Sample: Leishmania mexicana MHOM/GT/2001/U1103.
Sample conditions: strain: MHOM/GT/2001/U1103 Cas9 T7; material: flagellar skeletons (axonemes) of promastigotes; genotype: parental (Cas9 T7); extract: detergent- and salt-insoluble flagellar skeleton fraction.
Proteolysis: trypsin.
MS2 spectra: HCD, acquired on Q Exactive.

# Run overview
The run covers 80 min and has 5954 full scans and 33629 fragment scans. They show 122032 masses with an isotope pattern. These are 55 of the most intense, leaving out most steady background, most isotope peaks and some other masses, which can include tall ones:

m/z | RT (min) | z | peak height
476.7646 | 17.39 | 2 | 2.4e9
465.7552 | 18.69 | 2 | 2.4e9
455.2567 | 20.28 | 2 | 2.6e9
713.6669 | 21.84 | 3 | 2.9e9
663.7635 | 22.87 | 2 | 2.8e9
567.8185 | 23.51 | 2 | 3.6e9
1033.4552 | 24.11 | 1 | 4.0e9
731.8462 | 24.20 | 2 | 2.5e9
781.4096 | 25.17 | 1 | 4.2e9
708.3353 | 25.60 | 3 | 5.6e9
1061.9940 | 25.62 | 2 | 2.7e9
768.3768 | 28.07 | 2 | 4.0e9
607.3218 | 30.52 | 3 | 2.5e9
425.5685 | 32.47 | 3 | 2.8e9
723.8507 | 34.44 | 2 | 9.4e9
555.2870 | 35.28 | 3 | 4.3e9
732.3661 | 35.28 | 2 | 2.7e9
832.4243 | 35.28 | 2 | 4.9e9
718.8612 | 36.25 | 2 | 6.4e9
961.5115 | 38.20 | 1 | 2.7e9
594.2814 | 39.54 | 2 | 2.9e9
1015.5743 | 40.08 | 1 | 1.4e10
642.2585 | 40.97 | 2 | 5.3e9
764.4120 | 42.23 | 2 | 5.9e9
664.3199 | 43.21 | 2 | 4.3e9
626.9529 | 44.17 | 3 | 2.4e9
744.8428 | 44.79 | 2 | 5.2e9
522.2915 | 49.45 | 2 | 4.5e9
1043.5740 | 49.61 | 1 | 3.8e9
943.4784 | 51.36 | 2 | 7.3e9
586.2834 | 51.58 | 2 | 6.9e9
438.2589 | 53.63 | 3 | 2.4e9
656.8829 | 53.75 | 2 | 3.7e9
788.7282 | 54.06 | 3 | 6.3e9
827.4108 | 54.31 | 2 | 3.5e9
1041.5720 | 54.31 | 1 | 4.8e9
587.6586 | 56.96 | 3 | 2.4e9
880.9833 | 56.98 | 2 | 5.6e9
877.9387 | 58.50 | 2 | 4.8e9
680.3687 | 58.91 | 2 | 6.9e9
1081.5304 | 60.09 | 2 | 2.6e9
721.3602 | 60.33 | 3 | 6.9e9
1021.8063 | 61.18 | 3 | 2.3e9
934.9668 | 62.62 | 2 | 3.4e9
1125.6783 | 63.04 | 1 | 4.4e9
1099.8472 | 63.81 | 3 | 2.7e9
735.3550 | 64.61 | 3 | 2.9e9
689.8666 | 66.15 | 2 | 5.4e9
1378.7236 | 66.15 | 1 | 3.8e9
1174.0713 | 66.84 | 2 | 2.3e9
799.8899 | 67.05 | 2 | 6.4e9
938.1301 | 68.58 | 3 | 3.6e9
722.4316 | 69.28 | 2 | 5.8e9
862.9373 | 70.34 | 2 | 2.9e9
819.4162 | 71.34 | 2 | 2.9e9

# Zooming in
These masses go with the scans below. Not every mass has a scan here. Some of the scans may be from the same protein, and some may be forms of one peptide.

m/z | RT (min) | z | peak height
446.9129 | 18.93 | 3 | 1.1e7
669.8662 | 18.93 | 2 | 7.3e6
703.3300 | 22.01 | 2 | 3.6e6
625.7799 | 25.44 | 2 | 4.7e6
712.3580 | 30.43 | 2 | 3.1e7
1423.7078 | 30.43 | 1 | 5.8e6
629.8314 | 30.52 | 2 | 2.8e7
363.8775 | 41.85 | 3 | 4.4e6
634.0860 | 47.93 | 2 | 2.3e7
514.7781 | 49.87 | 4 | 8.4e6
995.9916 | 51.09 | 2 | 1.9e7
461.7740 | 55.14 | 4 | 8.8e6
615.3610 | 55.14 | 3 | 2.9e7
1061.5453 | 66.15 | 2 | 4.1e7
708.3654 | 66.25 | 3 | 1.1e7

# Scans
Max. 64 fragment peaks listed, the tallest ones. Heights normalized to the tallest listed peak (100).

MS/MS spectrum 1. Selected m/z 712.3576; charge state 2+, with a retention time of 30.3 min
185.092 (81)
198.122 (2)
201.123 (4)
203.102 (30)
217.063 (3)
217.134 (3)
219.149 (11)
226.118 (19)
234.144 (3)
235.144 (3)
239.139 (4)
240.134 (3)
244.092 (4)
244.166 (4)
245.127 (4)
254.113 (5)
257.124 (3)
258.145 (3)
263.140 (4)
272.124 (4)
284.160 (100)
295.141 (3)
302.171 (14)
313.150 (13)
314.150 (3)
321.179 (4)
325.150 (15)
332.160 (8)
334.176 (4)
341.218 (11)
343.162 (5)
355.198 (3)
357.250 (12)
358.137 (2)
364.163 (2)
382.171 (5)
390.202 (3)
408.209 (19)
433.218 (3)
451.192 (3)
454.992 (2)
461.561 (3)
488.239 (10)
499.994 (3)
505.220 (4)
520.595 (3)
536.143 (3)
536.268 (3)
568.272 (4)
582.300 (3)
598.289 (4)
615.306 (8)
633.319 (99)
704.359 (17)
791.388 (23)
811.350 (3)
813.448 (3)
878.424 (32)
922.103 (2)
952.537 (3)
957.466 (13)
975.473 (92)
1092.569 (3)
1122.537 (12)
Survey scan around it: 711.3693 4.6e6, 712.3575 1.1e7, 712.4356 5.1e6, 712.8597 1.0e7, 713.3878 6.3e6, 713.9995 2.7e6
Peptide: TTVFPSSAPQSSSK - almost certain
Annotated peaks:
- 284.160: b3-H2O
- 633.319: b6
- 975.473: y10
- 185.092: b2-H2O
- 878.424: y9
- 203.102: b2
- 791.388: b8
- 408.209: y4
- 226.118: int PQ
- 704.359: y7
- 302.171: b3
- 957.466: y10-H2O
- 313.150: int PQS
- 1122.537: y11
- 488.239: y10 2+
- 332.160: int FPS
- 615.306: b6-H2O
- 343.162: int PSSA
- 254.113: int PSS-H2O
- 321.179: y3
- 245.127: int FP
- 272.124: int PSS
- 568.272: int PSSAPQ
- 201.123: int TV
- 536.268: y5
- 234.144: y2
- 390.202: y4-H2O
- 295.141: int PQS-H2O
- 314.150: int FPS-H2O
- 217.134: int FP-CO
- 198.122: int PQ-CO

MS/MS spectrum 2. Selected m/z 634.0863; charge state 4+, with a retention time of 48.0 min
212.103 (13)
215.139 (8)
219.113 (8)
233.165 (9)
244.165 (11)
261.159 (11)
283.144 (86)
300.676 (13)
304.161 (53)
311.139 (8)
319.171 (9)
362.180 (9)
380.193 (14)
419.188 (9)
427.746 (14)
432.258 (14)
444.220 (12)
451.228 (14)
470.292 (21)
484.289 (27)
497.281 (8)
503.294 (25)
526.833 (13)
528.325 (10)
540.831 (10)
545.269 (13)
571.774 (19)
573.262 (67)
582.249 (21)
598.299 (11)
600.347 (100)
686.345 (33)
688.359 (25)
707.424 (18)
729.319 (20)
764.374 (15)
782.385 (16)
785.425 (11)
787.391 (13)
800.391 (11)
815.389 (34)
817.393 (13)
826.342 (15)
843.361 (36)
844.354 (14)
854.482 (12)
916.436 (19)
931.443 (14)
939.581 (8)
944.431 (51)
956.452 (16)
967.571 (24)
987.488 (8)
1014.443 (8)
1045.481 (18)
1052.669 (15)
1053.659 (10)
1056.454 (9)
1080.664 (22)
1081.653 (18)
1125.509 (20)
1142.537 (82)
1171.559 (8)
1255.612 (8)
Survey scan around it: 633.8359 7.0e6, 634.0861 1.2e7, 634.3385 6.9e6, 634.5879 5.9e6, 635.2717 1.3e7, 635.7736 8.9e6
Peptide: YFPDRKPLFLLPNNEC(cam)QRPK via the M+1 peak - highly likely
Annotated peaks:
- 283.144: a2
- 1142.537: y9
- 688.359: y5
- 1125.509: y9-NH3
- 571.774: y9 2+
- 1045.481: y8
- 707.424: int PDRKPL
- 931.443: y7
- 380.193: a3
- 817.393: y6
- 444.220: b7-NH3 2+
- 244.165: y2
- 528.325: y4
- 497.281: int PDRK
- 311.139: b2
- 1255.612: y10

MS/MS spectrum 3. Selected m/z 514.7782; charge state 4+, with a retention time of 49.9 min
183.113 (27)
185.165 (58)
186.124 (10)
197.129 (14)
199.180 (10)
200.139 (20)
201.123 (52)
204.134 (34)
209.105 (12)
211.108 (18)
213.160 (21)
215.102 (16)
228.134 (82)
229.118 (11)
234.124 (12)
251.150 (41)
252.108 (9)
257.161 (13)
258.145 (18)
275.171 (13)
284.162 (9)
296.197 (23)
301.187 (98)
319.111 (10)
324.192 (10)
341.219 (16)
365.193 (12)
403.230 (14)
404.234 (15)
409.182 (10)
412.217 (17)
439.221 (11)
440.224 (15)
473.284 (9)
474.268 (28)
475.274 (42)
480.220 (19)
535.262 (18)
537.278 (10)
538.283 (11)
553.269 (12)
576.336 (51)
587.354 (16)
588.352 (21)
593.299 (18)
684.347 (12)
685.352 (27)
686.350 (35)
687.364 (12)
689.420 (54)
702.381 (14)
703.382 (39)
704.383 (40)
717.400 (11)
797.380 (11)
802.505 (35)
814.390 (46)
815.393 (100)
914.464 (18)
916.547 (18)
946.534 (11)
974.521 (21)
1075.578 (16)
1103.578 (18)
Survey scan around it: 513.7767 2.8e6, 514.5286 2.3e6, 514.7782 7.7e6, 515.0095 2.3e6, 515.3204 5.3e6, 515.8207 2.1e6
Peptide: IHNTSVEGLRELIYEPGK via the M+1 peak - highly likely
Annotated peaks:
- 301.187: y3
- 251.150: b2
- 204.134: y2
- 535.262: b5-H2O
- 593.299: y5
- 412.217: y4-H2O
- 702.381: y12 2+
- 365.193: b3
- 553.269: b5
- 186.124: y2-H2O
- 284.162: y3-NH3

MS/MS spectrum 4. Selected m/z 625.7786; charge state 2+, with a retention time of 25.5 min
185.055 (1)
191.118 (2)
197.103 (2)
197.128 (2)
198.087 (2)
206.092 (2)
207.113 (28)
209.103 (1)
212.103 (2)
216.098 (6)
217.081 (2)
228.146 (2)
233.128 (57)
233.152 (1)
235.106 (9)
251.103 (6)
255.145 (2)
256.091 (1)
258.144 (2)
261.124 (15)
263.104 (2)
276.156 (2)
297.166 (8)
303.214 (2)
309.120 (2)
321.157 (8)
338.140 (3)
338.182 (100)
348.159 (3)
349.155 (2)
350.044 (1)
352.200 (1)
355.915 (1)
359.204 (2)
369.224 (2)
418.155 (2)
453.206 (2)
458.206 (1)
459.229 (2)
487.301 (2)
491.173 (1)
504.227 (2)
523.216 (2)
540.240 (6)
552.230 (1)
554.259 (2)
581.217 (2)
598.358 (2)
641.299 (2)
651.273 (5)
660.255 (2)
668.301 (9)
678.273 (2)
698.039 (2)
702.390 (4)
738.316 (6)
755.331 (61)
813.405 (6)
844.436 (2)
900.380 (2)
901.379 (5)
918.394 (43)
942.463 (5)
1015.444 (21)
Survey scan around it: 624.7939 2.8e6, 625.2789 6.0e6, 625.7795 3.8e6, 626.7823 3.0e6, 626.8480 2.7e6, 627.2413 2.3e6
Peptide: YAPYSQSDYR via the M+1 peak - almost certain
Annotated peaks:
- 338.182: y2
- 755.331: y6
- 233.128: int PY-CO
- 918.394: y7
- 207.113: a2
- 1015.444: y8
- 261.124: int PY
- 668.301: y5
- 235.106: b2
- 321.157: y2-NH3
- 216.098: int SQ
- 251.103: int YS
- 540.240: y4
- 651.273: y5-NH3
- 901.379: y7-H2O 13C
- 900.380: y7-H2O
- 418.155: int SQSD
- 678.273: int PYSQSD
- 523.216: y4-NH3
- 198.087: int SQ-H2O
- 453.206: y3

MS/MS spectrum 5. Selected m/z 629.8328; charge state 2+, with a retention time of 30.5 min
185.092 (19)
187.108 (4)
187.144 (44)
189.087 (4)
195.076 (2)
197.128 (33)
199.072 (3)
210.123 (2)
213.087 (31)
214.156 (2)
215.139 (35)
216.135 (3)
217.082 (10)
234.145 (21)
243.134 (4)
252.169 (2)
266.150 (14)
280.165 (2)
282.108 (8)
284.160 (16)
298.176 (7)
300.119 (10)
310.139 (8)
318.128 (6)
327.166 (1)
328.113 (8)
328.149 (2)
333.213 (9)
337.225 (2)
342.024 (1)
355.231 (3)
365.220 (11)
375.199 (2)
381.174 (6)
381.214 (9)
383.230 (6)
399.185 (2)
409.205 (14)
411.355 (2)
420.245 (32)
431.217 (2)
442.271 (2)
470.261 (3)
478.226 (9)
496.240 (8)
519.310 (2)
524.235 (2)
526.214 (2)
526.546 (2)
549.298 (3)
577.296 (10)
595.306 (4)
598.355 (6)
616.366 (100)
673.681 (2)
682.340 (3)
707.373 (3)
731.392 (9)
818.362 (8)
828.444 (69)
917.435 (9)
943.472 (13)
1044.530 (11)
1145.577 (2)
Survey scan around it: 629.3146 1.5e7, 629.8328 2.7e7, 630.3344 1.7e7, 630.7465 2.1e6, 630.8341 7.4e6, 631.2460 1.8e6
Peptide: LTTDPDPVSVSK - almost certain
Annotated peaks:
- 616.366: y6
- 828.444: y8
- 187.144: a2
- 215.139: b2
- 197.128: b2-H2O
- 420.245: y4
- 213.087: int DP
- 234.145: y2
- 185.092: int DP-CO
- 284.160: int PVS
- 266.150: int PVS-H2O
- 409.205: int PDPV
- 943.472: y9
- 1044.530: y10
- 217.082: int TD
- 300.119: int TTD-H2O
- 731.392: y7
- 333.213: y3
- 310.139: int PDP
- 328.113: int DPD
- 496.240: int PDPVS
- 298.176: b3-H2O
- 318.128: int TTD
- 383.230: int PVSV
- 598.355: y6-H2O
- 189.087: int TD-CO
- 187.108: int VS
- 595.306: int PDPVSV
- 470.261: int PVSVS
- 216.135: y2-H2O
- 199.072: int TD-H2O
- 1145.577: y11
- 399.185: int DPVS
- 519.310: y5
- 431.217: b4

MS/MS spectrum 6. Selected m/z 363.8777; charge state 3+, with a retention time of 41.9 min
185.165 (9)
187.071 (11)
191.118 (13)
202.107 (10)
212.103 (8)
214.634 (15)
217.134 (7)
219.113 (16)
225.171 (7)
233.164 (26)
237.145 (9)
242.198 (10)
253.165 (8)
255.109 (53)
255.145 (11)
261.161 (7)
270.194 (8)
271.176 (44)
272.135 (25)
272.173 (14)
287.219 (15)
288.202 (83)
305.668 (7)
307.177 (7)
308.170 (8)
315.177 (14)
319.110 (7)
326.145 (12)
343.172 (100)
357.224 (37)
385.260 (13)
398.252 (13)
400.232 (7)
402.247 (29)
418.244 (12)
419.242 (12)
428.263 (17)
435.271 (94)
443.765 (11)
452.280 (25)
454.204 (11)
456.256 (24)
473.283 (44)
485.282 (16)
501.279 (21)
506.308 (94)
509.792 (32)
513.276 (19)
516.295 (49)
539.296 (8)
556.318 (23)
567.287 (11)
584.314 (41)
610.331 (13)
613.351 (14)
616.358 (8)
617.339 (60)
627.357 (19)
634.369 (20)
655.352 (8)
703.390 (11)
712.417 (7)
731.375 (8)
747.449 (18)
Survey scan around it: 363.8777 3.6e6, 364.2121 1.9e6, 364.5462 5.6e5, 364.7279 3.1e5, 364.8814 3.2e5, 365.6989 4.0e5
Peptide: ADRLQAFLR - almost certain
Annotated peaks:
- 343.172: b3
- 506.308: y4
- 435.271: y3
- 288.202: y2
- 617.339: y5-NH3
- 271.176: y2-NH3
- 584.314: b5
- 509.792: y8 2+
- 233.164: int FL-CO
- 452.280: y7 2+
- 272.135: int DR
- 456.256: b4
- 556.318: a5
- 501.279: y8-NH3 2+
- 634.369: y5
- 627.357: a6
- 513.276: int DRLQ
- 747.449: y6
- 428.263: a4
- 219.113: int AF
- 315.177: a3
- 191.118: int AF-CO
- 398.252: int RLQ
- 418.244: y3-NH3
- 326.145: b3-NH3
- 187.071: b2
- 443.765: y7-NH3 2+
- 567.287: b5-NH3
- 270.194: y2-H2O
- 655.352: b6
- 261.161: int FL

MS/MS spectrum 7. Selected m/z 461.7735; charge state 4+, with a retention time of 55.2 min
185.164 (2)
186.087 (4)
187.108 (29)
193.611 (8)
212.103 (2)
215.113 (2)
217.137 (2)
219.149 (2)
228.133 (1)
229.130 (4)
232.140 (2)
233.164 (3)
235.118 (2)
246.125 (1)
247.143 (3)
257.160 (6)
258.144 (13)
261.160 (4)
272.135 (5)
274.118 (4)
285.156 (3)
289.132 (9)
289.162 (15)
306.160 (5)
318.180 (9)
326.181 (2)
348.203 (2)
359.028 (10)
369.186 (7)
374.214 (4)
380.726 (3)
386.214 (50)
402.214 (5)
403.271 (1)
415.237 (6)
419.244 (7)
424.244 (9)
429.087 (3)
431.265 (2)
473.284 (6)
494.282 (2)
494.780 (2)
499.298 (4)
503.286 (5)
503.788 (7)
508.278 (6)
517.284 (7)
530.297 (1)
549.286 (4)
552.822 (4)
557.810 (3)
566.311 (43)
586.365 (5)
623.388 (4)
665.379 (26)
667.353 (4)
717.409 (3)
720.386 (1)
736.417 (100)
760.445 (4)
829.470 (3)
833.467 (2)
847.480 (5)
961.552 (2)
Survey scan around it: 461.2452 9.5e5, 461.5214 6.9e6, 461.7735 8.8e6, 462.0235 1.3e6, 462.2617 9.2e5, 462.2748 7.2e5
Peptide: GGAVKPIHSWVLVLPGGR via the M+1 peak - almost certain
Annotated peaks:
- 386.214: y4
- 289.162: y3
- 424.244: b9 2+
- 193.611: y4 2+
- 517.284: b10 2+
- 369.186: y4-NH3
- 415.237: b9-H2O 2+
- 508.278: b10-H2O 2+
- 257.160: a4
- 272.135: y3-NH3
- 847.480: b9
- 760.445: b8
- 186.087: b3
- 623.388: b7
- 499.298: y5
- 285.156: b4
- 380.726: b8 2+
- 557.810: b11-H2O 2+
- 247.143: b6-NH3 2+
- 829.470: b9-H2O
- 215.113: y2-NH3
- 348.203: int PIH
- 212.103: int PGG
- 232.140: y2
- 228.133: int GAV
- 720.386: int PIHSWV

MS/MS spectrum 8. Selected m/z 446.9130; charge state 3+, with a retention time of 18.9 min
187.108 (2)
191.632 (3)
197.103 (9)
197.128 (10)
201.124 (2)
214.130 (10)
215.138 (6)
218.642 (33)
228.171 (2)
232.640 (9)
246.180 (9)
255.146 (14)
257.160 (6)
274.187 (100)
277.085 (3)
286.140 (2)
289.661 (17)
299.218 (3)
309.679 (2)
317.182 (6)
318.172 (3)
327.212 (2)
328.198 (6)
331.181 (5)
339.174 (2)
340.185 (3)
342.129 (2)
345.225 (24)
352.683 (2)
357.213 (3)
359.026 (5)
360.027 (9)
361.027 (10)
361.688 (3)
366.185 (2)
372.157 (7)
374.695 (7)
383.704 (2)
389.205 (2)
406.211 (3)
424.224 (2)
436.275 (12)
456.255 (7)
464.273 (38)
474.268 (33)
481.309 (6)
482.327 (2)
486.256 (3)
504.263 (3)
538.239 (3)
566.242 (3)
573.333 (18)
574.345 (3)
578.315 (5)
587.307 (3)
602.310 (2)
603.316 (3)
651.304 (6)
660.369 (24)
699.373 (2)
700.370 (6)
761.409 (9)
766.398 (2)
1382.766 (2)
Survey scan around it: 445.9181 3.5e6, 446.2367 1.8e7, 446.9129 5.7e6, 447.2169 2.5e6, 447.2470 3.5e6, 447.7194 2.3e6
Peptide: GRIHNTSVEGLR - almost certain
Annotated peaks:
- 464.273: b4
- 474.268: y4
- 660.369: y6
- 345.225: y3
- 573.333: y5
- 289.661: b5 2+
- 436.275: a4
- 214.130: b2
- 761.409: y7
- 232.640: b4 2+
- 197.103: b2-NH3
- 456.255: y4-H2O
- 374.695: b7-H2O 2+
- 328.198: y3-NH3
- 578.315: b5
- 331.181: b6-H2O 2+
- 340.185: b6 2+
- 299.218: a3
- 286.140: int VEG
- 327.212: b3
- 383.704: b7 2+
- 766.398: b7
- 187.108: int SV

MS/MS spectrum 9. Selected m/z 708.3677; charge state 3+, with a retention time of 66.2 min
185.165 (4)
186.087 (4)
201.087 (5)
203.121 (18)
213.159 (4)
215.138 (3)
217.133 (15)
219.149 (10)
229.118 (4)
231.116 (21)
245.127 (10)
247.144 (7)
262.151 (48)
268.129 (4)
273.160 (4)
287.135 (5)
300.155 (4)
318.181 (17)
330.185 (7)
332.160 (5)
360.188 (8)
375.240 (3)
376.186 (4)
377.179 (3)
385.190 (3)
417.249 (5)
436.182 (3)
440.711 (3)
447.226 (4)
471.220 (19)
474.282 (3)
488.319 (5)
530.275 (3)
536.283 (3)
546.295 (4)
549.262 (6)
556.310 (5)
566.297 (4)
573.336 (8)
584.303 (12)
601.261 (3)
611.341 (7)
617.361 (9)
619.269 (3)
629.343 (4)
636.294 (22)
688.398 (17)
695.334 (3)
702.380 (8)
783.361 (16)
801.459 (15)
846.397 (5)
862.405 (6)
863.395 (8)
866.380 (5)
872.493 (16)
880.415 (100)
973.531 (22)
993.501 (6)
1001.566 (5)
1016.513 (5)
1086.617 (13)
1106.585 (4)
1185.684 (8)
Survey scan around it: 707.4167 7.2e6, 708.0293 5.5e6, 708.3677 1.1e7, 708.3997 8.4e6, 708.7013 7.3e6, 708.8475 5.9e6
Peptide: AVFVEPSTGQLIPFSATDSR via the M+1 peak - almost certain
Annotated peaks:
- 880.415: y8
- 262.151: y2
- 636.294: y6
- 471.220: int PSTGQ
- 318.181: b3
- 783.361: y7
- 584.303: int PSTGQL
- 219.149: int VF-CO
- 245.127: y2-NH3
- 863.395: y8-NH3
- 247.144: int VF
- 993.501: y9
- 862.405: y8-H2O
- 549.262: y5
- 332.160: int PFS
- 417.249: b4
- 1016.513: b10
- 287.135: int TGQ
- 376.186: int FVE
- 186.087: int GQ
- 229.118: int VE
- 1106.585: y10
- 546.295: b5
- 619.269: y6-NH3
- 377.179: y3
- 440.711: y8 2+

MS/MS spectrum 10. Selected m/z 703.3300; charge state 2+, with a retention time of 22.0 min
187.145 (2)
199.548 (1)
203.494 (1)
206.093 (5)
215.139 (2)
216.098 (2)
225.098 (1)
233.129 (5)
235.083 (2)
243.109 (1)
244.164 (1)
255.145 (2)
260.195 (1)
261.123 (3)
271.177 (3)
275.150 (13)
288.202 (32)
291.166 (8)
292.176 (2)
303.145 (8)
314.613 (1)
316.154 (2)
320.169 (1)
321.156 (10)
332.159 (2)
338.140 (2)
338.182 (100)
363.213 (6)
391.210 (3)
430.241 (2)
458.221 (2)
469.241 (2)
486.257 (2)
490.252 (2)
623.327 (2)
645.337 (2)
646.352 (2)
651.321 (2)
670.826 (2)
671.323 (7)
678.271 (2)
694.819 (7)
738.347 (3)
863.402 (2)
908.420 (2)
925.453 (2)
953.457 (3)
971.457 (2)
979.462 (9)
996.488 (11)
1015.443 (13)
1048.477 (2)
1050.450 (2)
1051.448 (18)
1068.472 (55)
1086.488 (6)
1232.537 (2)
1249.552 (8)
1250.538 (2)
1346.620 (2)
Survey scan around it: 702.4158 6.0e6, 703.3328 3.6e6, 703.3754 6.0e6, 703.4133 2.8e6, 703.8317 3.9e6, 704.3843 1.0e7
Peptide: RYAPYSQSDYR - almost certain
Annotated peaks:
- 338.182: y2
- 1068.472: b9
- 1051.448: b9-NH3
- 1015.443: y8
- 321.156: y2-NH3
- 303.145: b2-NH3
- 1249.552: y10
- 694.819: p-NH3 2+
- 363.213: a3
- 1086.488: y9
- 233.129: int PY-CO
- 391.210: b3
- 261.123: int PY
- 738.347: b6
- 953.457: b8
- 623.327: a5
- 292.176: a2
- 651.321: b5
- 1232.537: y10-NH3
- 678.271: int PYSQSD
- 1050.450: b9-H2O
- 332.159: int YAP
- 216.098: int SQ
- 925.453: a8
- 320.169: b2

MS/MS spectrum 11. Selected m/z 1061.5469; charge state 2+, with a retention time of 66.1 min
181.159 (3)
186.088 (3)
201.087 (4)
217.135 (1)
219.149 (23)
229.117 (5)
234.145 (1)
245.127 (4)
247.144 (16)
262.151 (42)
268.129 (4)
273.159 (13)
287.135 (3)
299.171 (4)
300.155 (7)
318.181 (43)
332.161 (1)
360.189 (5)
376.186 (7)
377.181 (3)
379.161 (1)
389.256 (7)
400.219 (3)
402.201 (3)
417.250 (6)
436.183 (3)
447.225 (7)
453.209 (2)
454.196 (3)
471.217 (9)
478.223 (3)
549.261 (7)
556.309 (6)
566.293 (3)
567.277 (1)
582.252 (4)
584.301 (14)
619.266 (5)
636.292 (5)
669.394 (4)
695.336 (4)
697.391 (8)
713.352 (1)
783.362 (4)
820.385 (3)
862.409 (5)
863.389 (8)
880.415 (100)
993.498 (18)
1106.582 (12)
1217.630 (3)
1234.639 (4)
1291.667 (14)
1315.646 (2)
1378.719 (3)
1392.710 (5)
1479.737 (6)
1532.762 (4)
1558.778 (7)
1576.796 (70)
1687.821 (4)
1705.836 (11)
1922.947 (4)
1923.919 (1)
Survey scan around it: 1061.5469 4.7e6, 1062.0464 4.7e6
Peptide: AVFVEPSTGQLIPFSATDSR - almost certain
Annotated peaks:
- 880.415: y8
- 1576.796: y15
- 318.181: b3
- 262.151: y2
- 219.149: int VF-CO
- 993.498: y9
- 247.144: int VF
- 1291.667: y12
- 584.301: int PSTGQL
- 1106.582: y10
- 1705.836: y16
- 471.217: int PSTGQ
- 863.389: y8-NH3
- 1558.778: y15-H2O
- 389.256: a4
- 376.186: int FVE
- 549.261: y5
- 417.250: b4
- 1479.737: y14
- 1392.710: y13
- 636.292: y6
- 619.266: y6-NH3
- 862.409: y8-H2O
- 229.117: int VE
- 1687.821: y16-H2O
- 245.127: y2-NH3
- 299.171: int GQL
- 1234.639: y11
- 783.362: y7
- 287.135: int TGQ
- 400.219: int TGQL
- 186.088: int GQ
- 478.223: y4
- 377.181: y3
- 332.161: int PFS

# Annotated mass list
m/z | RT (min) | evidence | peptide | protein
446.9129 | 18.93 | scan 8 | GRIHNTSVEGLR | Coiled-coil domain-containing protein 135 (E9AKK8)
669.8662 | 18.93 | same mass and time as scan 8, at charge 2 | GRIHNTSVEGLR | Coiled-coil domain-containing protein 135 (E9AKK8)
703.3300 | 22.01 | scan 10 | RYAPYSQSDYR | Coiled-coil domain-containing protein 135 (E9AKK8)
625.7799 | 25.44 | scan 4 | YAPYSQSDYR via the M+1 peak | Coiled-coil domain-containing protein 135 (E9AKK8)
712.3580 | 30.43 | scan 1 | TTVFPSSAPQSSSK | Coiled-coil domain-containing protein 135 (E9AKK8)
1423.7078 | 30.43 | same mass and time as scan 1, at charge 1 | TTVFPSSAPQSSSK | Coiled-coil domain-containing protein 135 (E9AKK8)
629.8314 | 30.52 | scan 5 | LTTDPDPVSVSK | Coiled-coil domain-containing protein 135 (E9AKK8)
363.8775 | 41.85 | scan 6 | ADRLQAFLR | Coiled-coil domain-containing protein 135 (E9AKK8)
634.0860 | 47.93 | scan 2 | YFPDRKPLFLLPNNEC(cam)QRPK via the M+1 peak | Coiled-coil domain-containing protein 135 (E9AKK8)
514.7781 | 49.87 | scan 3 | IHNTSVEGLRELIYEPGK via the M+1 peak | Coiled-coil domain-containing protein 135 (E9AKK8)
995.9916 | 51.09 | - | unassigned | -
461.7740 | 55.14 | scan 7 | GGAVKPIHSWVLVLPGGR via the M+1 peak | Coiled-coil domain-containing protein 135 (E9AKK8)
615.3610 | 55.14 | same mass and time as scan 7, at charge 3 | GGAVKPIHSWVLVLPGGR via the M+1 peak | Coiled-coil domain-containing protein 135 (E9AKK8)
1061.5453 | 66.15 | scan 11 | AVFVEPSTGQLIPFSATDSR | Coiled-coil domain-containing protein 135 (E9AKK8)
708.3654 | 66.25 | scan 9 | AVFVEPSTGQLIPFSATDSR via the M+1 peak | Coiled-coil domain-containing protein 135 (E9AKK8)

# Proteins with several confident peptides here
- Scans 1, 2, 3, 4, 5, 6, 7, 8, 9, 10 and 11: 10 peptides of Coiled-coil domain-containing protein 135 (LMXM_05_1020, E9AKK8). These scans cover residues 11-19, 51-70, 215-226, 248-265, 271-290, 418-428, 459-472 and 502-521 of its 919 residues.